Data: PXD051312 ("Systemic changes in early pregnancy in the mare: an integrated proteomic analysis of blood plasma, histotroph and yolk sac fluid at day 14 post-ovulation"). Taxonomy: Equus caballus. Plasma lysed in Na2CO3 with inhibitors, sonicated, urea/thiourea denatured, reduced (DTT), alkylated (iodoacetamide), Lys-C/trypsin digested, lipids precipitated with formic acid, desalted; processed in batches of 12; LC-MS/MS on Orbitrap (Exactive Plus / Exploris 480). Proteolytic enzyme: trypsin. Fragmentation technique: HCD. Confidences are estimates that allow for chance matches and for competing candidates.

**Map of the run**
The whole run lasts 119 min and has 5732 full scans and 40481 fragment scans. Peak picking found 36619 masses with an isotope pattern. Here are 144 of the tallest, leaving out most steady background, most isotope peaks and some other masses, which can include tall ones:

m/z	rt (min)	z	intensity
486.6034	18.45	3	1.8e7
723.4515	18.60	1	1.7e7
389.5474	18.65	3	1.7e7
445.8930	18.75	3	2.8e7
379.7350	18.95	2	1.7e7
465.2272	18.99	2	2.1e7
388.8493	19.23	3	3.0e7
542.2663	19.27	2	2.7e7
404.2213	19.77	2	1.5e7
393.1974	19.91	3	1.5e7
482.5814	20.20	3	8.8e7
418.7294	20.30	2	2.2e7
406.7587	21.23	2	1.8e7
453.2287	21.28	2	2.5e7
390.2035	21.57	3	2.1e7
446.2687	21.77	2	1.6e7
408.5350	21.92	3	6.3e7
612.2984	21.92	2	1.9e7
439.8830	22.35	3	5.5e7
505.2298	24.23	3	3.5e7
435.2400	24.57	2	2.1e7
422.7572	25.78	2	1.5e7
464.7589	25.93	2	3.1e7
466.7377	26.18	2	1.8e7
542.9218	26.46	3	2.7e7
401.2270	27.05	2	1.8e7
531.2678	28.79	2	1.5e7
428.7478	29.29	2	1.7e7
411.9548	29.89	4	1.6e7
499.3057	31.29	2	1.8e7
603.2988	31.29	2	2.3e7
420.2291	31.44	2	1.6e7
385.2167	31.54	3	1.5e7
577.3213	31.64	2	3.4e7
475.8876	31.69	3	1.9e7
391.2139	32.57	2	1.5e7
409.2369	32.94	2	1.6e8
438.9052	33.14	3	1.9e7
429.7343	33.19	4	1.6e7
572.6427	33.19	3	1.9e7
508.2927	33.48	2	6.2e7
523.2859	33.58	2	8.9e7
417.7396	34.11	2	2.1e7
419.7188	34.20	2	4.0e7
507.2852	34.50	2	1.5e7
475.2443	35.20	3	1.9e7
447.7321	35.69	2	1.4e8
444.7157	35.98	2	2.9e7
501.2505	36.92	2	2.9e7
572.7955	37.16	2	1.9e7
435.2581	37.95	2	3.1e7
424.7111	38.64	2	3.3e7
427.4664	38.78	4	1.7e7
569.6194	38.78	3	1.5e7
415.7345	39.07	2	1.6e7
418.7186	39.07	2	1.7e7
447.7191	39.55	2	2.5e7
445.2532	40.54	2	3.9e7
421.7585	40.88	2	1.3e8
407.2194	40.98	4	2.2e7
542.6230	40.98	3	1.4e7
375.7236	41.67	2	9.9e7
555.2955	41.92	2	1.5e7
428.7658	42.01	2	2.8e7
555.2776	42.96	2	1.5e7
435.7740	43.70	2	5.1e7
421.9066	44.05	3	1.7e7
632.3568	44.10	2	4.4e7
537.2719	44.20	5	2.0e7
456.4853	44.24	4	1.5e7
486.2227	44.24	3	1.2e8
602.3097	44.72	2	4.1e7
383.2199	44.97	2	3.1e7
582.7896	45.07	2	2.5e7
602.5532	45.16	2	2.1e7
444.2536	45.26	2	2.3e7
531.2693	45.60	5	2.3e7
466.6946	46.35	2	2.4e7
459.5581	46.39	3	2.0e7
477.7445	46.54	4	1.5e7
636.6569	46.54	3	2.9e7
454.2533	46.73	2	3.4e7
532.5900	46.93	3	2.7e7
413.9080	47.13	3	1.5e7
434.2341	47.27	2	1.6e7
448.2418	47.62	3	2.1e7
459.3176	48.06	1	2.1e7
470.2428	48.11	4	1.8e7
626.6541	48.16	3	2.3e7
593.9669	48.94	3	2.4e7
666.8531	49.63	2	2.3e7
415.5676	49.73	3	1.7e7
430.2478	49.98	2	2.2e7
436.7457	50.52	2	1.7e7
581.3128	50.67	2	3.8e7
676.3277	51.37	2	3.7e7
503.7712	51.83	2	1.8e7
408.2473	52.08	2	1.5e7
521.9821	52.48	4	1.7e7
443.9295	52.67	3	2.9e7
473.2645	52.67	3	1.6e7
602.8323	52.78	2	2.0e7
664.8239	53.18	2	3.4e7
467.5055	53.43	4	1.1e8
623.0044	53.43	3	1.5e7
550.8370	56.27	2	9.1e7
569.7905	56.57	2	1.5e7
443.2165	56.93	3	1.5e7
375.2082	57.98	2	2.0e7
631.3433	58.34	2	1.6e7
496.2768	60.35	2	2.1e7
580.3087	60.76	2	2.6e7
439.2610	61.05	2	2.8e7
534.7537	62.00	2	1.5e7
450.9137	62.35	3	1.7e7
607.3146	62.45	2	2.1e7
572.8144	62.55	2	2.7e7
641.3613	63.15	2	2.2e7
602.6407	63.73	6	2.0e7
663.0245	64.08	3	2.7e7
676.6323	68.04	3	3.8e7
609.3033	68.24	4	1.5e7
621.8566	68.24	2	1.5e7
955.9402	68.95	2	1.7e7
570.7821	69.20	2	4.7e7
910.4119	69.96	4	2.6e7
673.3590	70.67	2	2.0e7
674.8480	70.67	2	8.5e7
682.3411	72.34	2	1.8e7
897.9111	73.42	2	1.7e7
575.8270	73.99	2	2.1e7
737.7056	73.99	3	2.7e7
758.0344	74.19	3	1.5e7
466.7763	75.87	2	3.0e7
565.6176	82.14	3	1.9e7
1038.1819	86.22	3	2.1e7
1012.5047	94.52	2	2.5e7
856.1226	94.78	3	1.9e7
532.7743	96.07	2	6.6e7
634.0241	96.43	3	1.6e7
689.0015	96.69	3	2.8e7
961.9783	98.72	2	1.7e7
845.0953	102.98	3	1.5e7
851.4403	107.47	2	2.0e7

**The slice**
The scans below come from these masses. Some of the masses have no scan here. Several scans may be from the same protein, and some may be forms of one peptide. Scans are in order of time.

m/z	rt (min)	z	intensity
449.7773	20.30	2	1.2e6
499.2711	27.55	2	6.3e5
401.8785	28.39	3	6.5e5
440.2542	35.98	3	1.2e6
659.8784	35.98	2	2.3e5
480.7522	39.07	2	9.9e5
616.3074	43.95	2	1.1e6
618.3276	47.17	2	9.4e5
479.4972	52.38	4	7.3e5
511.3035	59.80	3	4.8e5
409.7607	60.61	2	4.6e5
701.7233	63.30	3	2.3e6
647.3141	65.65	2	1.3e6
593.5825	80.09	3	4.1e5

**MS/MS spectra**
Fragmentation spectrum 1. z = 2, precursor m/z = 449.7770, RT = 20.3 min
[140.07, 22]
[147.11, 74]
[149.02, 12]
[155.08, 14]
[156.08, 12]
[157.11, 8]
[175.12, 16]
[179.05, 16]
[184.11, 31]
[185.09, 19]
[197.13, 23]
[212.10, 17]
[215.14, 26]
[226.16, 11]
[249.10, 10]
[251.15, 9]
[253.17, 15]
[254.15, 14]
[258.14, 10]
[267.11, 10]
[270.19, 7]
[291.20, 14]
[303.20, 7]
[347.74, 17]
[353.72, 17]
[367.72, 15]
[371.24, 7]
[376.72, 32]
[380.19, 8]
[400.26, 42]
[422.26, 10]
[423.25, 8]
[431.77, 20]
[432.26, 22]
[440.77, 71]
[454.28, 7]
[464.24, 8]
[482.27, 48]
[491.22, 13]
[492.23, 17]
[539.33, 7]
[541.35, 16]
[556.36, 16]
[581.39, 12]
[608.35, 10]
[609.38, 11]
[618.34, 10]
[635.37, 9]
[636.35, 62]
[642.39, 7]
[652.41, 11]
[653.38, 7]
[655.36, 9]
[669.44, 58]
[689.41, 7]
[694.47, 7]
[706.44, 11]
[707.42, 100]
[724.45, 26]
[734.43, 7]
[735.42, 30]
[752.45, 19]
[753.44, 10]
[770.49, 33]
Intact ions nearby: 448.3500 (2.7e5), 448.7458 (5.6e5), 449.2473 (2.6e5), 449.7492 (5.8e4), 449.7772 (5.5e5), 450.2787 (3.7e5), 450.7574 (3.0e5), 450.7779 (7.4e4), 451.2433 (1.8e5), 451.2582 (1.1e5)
Interpretation: QTLRPGVK
Confidence in the match: 99%
From: Non-selective voltage-gated ion channel VDAC2 (K9K2M3)
What each peak is: 147.11 [y1] | 303.20 [y3] | 400.26 [y4] | 556.36 [y5] | 669.44 [y6] | 770.49 [y7] | 653.38 [b6] | 752.45 [b7] | 376.72 [b7^2+] | 539.33 [y5-NH3] | 652.41 [y6-NH3] | 212.10 [b2-H2O] | 482.27 [b4-NH3] | 635.37 [b6-H2O] | 636.35 [b6-NH3] | 734.43 [b7-H2O] | 735.42 [b7-NH3] | 367.72 [b7-H2O^2+] | 724.45 [a7] | 440.77 [precursor-H2O^2+] | 155.08 [int PG] | 197.13 [int TL-H2O] | 215.14 [int TL] | 254.15 [int PGV] | 270.19 [int LR] | 371.24 [int TLR]

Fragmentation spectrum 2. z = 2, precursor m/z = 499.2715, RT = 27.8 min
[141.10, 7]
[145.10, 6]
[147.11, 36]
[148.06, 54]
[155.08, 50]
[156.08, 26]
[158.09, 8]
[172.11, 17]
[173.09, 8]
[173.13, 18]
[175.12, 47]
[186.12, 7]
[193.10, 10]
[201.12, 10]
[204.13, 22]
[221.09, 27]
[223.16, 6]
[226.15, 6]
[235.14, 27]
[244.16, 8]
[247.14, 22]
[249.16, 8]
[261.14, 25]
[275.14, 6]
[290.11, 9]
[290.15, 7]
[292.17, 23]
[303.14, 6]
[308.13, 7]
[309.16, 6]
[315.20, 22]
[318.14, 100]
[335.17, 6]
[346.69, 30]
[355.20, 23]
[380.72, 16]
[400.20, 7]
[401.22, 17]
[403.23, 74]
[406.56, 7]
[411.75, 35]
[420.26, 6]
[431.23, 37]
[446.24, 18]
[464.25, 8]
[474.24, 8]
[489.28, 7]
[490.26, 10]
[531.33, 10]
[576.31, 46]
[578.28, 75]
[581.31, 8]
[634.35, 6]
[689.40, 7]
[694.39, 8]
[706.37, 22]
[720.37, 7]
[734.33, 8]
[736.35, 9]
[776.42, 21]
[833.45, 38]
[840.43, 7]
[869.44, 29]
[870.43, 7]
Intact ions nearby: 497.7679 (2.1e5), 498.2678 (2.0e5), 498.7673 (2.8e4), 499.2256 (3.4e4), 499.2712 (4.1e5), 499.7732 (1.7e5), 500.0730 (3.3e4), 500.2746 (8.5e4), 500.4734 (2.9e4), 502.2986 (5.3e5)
Interpretation: KYKPGYLE
Confidence in the match: 98%
From: inorganic diphosphatase (PPA2, A0A3Q2H9W5)
What each peak is: 148.06 [y1] | 261.14 [y2] | 578.28 [y5] | 706.37 [y6] | 869.44 [y7] | 292.17 [b2] | 420.26 [b3] | 275.14 [b2-NH3] | 403.23 [b3-NH3] | 720.37 [b6-NH3] | 833.45 [b7-NH3] | 318.14 [int PGY] | 431.23 [int PGYL] | 446.24 [int YKPG]

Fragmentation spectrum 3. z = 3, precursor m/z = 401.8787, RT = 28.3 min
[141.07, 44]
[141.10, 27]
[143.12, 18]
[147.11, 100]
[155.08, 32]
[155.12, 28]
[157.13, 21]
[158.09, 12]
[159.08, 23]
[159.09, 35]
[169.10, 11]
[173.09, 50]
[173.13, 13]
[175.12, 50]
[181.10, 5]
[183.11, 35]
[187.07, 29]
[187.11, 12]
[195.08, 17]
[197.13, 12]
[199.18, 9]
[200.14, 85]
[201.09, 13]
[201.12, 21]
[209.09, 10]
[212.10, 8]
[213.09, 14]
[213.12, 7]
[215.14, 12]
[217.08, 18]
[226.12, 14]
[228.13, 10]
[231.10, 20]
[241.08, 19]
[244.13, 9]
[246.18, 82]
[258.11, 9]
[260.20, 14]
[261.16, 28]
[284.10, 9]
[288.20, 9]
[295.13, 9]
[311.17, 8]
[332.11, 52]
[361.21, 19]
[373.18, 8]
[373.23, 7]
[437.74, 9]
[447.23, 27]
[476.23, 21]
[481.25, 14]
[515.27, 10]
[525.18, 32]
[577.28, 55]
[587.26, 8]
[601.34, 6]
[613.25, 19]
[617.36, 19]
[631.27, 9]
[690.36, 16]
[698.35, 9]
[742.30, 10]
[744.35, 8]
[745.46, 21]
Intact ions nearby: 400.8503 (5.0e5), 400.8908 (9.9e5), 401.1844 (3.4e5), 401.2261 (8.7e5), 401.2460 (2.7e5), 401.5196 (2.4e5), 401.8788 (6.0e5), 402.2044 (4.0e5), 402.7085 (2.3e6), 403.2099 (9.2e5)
Interpretation: AEEESERLLK
Confidence in the match: 90%
From: Asparagine synthetase [glutamine-hydrolyzing] (ASNS, A0A3Q2GZL7)
What each peak is: 147.11 [y1] | 260.20 [y2] | 745.46 [y6] | 373.23 [y6^2+] | 201.09 [b2] | 173.09 [a2]

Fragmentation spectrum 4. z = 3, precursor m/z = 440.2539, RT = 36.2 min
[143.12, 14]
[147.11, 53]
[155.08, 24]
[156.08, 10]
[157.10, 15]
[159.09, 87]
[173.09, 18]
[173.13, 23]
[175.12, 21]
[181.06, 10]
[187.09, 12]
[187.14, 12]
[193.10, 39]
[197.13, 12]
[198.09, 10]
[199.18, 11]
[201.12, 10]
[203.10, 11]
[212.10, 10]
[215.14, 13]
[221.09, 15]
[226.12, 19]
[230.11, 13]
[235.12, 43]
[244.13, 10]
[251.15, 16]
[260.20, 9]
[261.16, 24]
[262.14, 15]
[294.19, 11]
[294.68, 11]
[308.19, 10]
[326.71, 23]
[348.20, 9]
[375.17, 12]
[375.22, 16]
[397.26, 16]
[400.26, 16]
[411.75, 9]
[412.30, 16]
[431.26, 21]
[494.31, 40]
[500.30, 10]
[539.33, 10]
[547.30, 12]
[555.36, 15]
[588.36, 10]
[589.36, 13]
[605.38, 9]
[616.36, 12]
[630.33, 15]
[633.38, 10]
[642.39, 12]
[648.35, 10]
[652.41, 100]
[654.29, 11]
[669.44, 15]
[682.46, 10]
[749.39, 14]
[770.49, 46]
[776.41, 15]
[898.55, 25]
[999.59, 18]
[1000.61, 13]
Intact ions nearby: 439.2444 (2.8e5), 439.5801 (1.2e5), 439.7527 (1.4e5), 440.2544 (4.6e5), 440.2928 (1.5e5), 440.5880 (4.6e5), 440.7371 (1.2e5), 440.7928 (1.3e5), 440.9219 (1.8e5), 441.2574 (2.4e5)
Relative to scan 1, the neutral mass is about 420.20 Da heavier. Shared peaks include scan 1's y1, y4, y6 and y7.
Interpretation: VGYTQTLRPGVK
Confidence in the match: 99%
From: Non-selective voltage-gated ion channel VDAC2 (K9K2M3)
What each peak is: 147.11 [y1] | 400.26 [y4] | 669.44 [y6] | 770.49 [y7] | 898.55 [y8] | 999.59 [y9] | 500.30 [y9^2+] | 157.10 [b2] | 539.33 [y5-NH3] | 652.41 [y6-NH3] | 326.71 [y6-NH3^2+]

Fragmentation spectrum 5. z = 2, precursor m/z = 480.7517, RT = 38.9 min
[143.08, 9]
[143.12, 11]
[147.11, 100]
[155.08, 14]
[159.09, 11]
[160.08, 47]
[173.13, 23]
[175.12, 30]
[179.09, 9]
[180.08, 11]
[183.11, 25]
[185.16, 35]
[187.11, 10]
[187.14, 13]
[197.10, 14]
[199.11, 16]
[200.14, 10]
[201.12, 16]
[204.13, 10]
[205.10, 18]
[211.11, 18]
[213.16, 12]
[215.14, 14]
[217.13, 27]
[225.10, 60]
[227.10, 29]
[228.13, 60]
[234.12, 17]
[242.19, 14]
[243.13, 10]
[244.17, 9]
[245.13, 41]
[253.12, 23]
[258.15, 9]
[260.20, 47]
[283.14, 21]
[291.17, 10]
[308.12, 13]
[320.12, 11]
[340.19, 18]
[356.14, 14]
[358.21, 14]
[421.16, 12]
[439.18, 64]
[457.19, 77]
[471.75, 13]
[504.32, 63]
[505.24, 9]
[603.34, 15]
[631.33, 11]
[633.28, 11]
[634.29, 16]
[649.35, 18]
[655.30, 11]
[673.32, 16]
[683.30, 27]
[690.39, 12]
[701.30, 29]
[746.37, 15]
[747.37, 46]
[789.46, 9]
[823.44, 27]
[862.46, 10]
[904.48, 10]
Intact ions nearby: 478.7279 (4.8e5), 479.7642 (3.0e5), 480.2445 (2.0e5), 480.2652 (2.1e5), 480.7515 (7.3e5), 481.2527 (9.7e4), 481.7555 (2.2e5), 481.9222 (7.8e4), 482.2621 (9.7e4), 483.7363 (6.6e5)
Interpretation: HSMTPFLK
Confidence in the match: 99%
From: Asparagine synthetase [glutamine-hydrolyzing] (ASNS, A0A3Q2GZL7)
What each peak is: 147.11 [y1] | 260.20 [y2] | 504.32 [y4] | 823.44 [y7] | 225.10 [b2] | 356.14 [b3] | 457.19 [b4] | 701.30 [b6] | 242.19 [y2-H2O] | 439.18 [b4-H2O] | 683.30 [b6-H2O] | 197.10 [a2] | 673.32 [a6] | 471.75 [precursor-H2O^2+] | 358.21 [int PFL]

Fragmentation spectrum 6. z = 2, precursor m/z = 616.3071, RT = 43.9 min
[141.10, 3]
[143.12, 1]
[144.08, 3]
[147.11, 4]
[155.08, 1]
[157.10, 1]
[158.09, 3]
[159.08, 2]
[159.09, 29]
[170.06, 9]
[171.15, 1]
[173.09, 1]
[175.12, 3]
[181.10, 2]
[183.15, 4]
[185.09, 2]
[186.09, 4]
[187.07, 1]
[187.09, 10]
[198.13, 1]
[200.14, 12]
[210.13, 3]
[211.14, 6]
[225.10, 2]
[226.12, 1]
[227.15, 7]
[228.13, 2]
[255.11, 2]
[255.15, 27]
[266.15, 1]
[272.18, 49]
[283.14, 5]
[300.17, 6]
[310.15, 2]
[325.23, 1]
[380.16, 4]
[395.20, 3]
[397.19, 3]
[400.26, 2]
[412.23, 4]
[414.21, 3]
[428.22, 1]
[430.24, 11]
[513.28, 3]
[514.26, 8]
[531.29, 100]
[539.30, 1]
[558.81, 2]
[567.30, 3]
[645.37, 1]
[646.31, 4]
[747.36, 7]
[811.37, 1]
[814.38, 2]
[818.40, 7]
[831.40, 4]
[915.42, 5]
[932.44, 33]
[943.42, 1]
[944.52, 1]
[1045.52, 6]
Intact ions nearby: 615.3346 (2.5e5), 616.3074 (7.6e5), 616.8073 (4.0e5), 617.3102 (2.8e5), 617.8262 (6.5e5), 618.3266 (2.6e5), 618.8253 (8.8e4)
Interpretation: WINATDPSART
Confidence in the match: 99%
From: Asparagine synthetase [glutamine-hydrolyzing] (ASNS, A0A3Q2GZL7)
What each peak is: 531.29 [y5] | 266.15 [y5^2+] | 646.31 [y6] | 747.36 [y7] | 818.40 [y8] | 932.44 [y9] | 1045.52 [y10] | 300.17 [b2] | 414.21 [b3] | 513.28 [y5-H2O] | 514.26 [y5-NH3] | 915.42 [y9-NH3] | 397.19 [b3-NH3] | 272.18 [a2] | 155.08 [int AT-H2O] | 157.10 [int PS-CO] | 158.09 [int NA-CO] | 159.08 [int SA] | 173.09 [int AT] | 185.09 [int PS] | 186.09 [int NA] | 228.13 [int IN] | 412.23 [int PSAR] | 159.09 [immonium W]

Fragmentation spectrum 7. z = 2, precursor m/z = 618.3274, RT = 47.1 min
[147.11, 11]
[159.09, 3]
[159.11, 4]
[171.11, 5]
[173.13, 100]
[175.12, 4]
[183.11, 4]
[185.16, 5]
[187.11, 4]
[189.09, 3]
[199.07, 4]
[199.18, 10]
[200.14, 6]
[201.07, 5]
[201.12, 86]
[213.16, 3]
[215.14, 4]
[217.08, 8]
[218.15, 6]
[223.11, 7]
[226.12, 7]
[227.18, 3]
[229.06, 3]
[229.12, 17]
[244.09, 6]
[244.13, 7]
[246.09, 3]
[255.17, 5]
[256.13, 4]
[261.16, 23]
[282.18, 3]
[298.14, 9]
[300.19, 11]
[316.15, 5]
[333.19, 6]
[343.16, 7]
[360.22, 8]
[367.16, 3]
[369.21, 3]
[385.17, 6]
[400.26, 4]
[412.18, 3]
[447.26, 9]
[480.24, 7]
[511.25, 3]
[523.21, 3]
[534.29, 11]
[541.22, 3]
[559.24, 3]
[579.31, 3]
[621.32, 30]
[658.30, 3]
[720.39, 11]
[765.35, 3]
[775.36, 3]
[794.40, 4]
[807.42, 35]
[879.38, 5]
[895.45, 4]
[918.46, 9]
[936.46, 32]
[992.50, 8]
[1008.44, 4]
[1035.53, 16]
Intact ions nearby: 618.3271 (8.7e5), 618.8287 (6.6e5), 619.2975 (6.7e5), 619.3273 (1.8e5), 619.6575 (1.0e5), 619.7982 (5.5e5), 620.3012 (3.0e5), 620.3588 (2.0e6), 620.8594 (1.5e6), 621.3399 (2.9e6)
Interpretation: SLVESVSSSVNK
Confidence in the match: 99%
From: inorganic diphosphatase (PPA2, A0A3Q2H9W5)
What each peak is: 147.11 [y1] | 261.16 [y2] | 360.22 [y3] | 447.26 [y4] | 534.29 [y5] | 621.32 [y6] | 720.39 [y7] | 807.42 [y8] | 936.46 [y9] | 1035.53 [y10] | 201.12 [b2] | 300.19 [b3] | 244.13 [y2-NH3] | 918.46 [y9-H2O] | 183.11 [b2-H2O] | 282.18 [b3-H2O] | 173.13 [a2] | 159.11 [int SV-CO] | 185.16 [int LV-CO] | 187.11 [int SV] | 189.09 [int ES-CO] | 199.07 [int ES-H2O] | 213.16 [int LV] | 217.08 [int ES] | 229.12 [int VE] | 298.14 [int VES-H2O] | 316.15 [int VES]

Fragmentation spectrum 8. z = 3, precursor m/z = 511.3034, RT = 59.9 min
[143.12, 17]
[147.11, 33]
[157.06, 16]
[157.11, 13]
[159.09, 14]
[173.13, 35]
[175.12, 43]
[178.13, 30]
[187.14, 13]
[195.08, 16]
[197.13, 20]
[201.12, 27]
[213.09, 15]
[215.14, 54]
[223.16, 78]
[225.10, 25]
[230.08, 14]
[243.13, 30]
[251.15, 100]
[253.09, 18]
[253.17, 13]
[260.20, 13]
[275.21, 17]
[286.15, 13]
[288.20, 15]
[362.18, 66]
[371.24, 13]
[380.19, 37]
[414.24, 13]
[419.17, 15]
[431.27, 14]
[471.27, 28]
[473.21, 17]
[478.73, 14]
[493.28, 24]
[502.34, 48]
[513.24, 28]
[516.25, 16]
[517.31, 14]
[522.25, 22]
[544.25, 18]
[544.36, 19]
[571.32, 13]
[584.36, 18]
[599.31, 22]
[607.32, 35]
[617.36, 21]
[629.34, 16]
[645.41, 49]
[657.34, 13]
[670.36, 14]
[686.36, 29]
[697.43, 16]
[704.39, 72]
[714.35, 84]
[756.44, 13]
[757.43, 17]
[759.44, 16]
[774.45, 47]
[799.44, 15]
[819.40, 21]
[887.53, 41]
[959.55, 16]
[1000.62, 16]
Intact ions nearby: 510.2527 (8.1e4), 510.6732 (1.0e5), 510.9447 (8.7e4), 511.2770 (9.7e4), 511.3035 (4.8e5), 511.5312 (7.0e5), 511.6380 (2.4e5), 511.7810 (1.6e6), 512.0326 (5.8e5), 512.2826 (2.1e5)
Interpretation: SNLRILFDNAIKK
Confidence in the match: 90%
From: Asparagine synthetase [glutamine-hydrolyzing] (ASNS, A0A3Q2GZL7)
What each peak is: 147.11 [y1] | 275.21 [y2] | 471.27 [b4] | 584.36 [b5] | 697.43 [b6] | 959.55 [b8] | 629.34 [b11^2+] | 414.24 [b7-NH3^2+]
Probable co-eluting peptide: SNRDALGISDTLIR, charge 3, m/z 510.95; its peaks: 175.12 [y1] | 288.20 [y2] | 473.21 [b4] | 502.34 [y4] | 544.25 [b5] | 617.36 [y5] | 657.34 [b6] | 704.39 [y6] | 714.35 [b7]

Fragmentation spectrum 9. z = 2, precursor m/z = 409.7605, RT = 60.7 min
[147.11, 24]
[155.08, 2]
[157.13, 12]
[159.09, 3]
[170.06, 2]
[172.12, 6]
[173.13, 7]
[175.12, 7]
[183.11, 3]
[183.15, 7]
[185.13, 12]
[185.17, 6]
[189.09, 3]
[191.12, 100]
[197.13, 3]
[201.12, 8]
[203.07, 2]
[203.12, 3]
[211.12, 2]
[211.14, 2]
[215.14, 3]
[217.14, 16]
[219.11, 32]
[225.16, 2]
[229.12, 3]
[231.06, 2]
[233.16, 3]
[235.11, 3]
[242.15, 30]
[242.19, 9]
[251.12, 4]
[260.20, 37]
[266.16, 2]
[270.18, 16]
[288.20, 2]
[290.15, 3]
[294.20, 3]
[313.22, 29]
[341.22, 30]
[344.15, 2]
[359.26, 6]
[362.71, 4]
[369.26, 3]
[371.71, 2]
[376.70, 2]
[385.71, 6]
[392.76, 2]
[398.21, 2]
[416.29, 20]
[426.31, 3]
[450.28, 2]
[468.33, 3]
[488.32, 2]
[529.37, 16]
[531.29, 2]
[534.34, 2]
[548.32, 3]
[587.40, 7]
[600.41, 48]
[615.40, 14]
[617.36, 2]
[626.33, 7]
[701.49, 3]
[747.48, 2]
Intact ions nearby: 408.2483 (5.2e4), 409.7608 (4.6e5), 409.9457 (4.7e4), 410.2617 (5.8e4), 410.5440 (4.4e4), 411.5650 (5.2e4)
Interpretation: AFALGVIK
Confidence in the match: 99%
From: inorganic diphosphatase (PPA2, A0A3Q2H9W5)
What each peak is: 147.11 [y1] | 260.20 [y2] | 359.26 [y3] | 416.29 [y4] | 529.37 [y5] | 600.41 [y6] | 747.48 [y7] | 219.11 [b2] | 290.15 [b3] | 242.19 [y2-H2O] | 191.12 [a2] | 157.13 [int AL-CO] | 185.13 [int AL] | 242.15 [int ALG] | 270.18 [int LGV] | 341.22 [int ALGV]

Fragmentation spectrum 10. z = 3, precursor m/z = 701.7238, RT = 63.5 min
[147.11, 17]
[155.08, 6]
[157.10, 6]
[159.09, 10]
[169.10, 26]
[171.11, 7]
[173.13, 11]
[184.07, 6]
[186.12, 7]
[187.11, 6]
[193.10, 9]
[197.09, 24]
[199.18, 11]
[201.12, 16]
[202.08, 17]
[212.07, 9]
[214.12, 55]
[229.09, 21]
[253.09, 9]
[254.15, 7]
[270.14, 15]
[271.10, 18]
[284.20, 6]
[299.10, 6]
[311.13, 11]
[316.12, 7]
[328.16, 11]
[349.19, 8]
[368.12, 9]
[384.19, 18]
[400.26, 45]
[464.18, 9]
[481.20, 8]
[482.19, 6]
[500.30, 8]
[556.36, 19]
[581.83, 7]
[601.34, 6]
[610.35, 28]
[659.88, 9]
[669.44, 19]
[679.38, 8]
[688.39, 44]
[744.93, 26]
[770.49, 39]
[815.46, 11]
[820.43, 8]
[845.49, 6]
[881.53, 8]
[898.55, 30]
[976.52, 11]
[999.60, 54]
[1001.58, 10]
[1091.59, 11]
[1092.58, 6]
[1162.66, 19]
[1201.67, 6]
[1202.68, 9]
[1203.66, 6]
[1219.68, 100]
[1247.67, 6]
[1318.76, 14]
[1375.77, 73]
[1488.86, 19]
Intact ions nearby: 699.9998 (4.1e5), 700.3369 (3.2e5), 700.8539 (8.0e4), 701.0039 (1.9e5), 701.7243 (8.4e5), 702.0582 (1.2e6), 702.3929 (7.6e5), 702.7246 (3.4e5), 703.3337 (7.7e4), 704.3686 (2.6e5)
Compared with scan 4, this peptide measures about 784.41 Da heavier. Recurring here: scan 4's y1, y4, y6, y7, y8, y9 and y9^2+.
Interpretation: VNNSSLIGVGYTQTLRPGVK
Confidence in the match: 99%
From: Non-selective voltage-gated ion channel VDAC2 (K9K2M3)
What each peak is: 147.11 [y1] | 400.26 [y4] | 556.36 [y5] | 669.44 [y6] | 770.49 [y7] | 898.55 [y8] | 999.60 [y9] | 500.30 [y9^2+] | 1162.66 [y10] | 581.83 [y10^2+] | 1219.68 [y11] | 610.35 [y11^2+] | 1318.76 [y12] | 659.88 [y12^2+] | 1375.77 [y13] | 688.39 [y13^2+] | 1488.86 [y14] | 744.93 [y14^2+] | 214.12 [b2] | 328.16 [b3] | 881.53 [y8-NH3] | 1201.67 [y11-H2O] | 601.34 [y11-H2O^2+] | 679.38 [y13-H2O^2+] | 197.09 [b2-NH3] | 311.13 [b3-NH3] | 186.12 [a2] | 155.08 [int PG] | 157.10 [int GV] | 171.11 [int IG] | 173.13 [int SL-CO] | 184.07 [int NS-H2O] | 201.12 [int SL] | 202.08 [int NS] | 229.09 [int NN] | 254.15 [int PGV] | 284.20 [int LIG] | 316.12 [int NNS] | 1202.68 [y11-H2O iso1]

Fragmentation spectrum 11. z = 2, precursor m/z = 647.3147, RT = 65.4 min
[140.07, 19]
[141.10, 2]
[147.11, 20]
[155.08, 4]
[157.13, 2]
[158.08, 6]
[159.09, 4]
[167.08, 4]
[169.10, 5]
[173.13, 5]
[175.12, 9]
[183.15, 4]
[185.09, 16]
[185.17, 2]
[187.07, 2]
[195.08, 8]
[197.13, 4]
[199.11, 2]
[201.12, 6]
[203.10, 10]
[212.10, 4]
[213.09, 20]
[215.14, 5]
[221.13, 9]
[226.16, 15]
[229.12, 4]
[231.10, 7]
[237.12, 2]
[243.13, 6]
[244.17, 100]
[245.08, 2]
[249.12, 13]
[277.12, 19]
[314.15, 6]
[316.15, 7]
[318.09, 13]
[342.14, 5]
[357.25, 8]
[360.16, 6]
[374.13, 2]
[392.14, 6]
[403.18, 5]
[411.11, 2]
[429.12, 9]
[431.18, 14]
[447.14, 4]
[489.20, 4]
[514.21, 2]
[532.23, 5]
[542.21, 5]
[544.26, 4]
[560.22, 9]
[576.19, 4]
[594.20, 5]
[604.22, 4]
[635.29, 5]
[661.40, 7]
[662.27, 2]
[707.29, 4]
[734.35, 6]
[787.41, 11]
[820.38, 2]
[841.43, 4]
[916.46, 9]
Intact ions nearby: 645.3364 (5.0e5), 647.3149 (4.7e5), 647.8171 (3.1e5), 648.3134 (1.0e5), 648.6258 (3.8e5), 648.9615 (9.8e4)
Interpretation: ETFEDSDLIPK
Confidence in the match: 99%
From: Asparagine synthetase [glutamine-hydrolyzing] (ASNS, A0A3Q2GZL7)
What each peak is: 147.11 [y1] | 244.17 [y2] | 357.25 [y3] | 787.41 [y7] | 916.46 [y8] | 231.10 [b2] | 226.16 [y2-H2O] | 213.09 [b2-H2O] | 360.16 [b3-H2O] | 489.20 [b4-H2O] | 604.22 [b5-H2O] | 203.10 [a2] | 316.15 [int SDL] | 318.09 [int DSD] | 374.13 [int FED-H2O] | 392.14 [int FED] | 431.18 [int DSDL] | 447.14 [int EDSD]

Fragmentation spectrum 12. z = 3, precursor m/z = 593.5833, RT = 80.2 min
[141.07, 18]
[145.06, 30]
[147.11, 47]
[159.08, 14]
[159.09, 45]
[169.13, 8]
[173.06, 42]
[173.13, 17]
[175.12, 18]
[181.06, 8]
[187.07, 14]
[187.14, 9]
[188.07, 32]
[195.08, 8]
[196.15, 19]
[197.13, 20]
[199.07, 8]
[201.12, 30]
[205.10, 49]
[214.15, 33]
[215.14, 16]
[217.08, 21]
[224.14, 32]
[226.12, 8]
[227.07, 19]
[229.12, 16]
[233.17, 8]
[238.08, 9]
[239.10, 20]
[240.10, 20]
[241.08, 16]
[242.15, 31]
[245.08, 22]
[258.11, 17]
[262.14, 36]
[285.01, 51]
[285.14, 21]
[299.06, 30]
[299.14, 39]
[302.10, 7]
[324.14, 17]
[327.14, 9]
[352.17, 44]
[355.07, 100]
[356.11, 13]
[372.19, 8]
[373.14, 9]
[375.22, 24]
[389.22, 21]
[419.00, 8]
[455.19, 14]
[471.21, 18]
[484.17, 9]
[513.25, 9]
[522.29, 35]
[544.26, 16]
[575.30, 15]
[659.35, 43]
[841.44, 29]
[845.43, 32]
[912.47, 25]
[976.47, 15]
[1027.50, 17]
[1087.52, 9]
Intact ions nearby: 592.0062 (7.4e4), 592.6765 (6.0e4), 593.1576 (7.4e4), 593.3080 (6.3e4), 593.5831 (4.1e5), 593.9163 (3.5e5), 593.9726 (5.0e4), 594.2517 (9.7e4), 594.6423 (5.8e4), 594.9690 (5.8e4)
Interpretation: DGEEDEQMWHFLDK
Confidence in the match: 99%
From: inorganic diphosphatase (PPA2, A0A3Q2H9W5)
What each peak is: 147.11 [y1] | 262.14 [y2] | 375.22 [y3] | 522.29 [y4] | 659.35 [y5] | 845.43 [y6] | 976.47 [y7] | 173.06 [b2] | 302.10 [b3] | 544.26 [y8-NH3^2+] | 145.06 [a2] | 373.14 [int DEQ] | 455.19 [int MWH] | 471.21 [int WHF] | 513.25 [int HFLD] | 159.09 [immonium W]

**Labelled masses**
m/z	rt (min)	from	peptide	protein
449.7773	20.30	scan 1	QTLRPGVK	Non-selective voltage-gated ion channel VDAC2 (K9K2M3)
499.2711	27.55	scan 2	KYKPGYLE	PPA2
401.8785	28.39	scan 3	AEEESERLLK	ASNS
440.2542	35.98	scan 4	VGYTQTLRPGVK	Non-selective voltage-gated ion channel VDAC2 (K9K2M3)
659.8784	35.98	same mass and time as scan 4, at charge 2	VGYTQTLRPGVK	Non-selective voltage-gated ion channel VDAC2 (K9K2M3)
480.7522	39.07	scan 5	HSMTPFLK	ASNS
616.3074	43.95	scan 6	WINATDPSART	ASNS
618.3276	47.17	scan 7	SLVESVSSSVNK	PPA2
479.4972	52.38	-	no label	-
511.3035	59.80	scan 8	SNLRILFDNAIKK	ASNS
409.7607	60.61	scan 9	AFALGVIK	PPA2
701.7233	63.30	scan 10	VNNSSLIGVGYTQTLRPGVK	Non-selective voltage-gated ion channel VDAC2 (K9K2M3)
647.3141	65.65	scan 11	ETFEDSDLIPK	ASNS
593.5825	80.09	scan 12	DGEEDEQMWHFLDK	PPA2

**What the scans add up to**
- Scans 1, 4 and 10: 3 peptides of Non-selective voltage-gated ion channel VDAC2 (K9K2M3). These scans cover residues 211-230 of its 257 residues.
- Scans 2, 7, 9 and 12: 4 peptides of inorganic diphosphatase (PPA2, A0A3Q2H9W5). These scans cover residues 207-214, 244-251 and 291-316 of its 316 residues.
- Scans 3, 5, 6, 8 and 11: 5 peptides of Asparagine synthetase [glutamine-hydrolyzing] (ASNS, A0A3Q2GZL7). These scans cover residues 234-241, 298-310, 451-460, 515-525 and 606-616 of its 626 residues.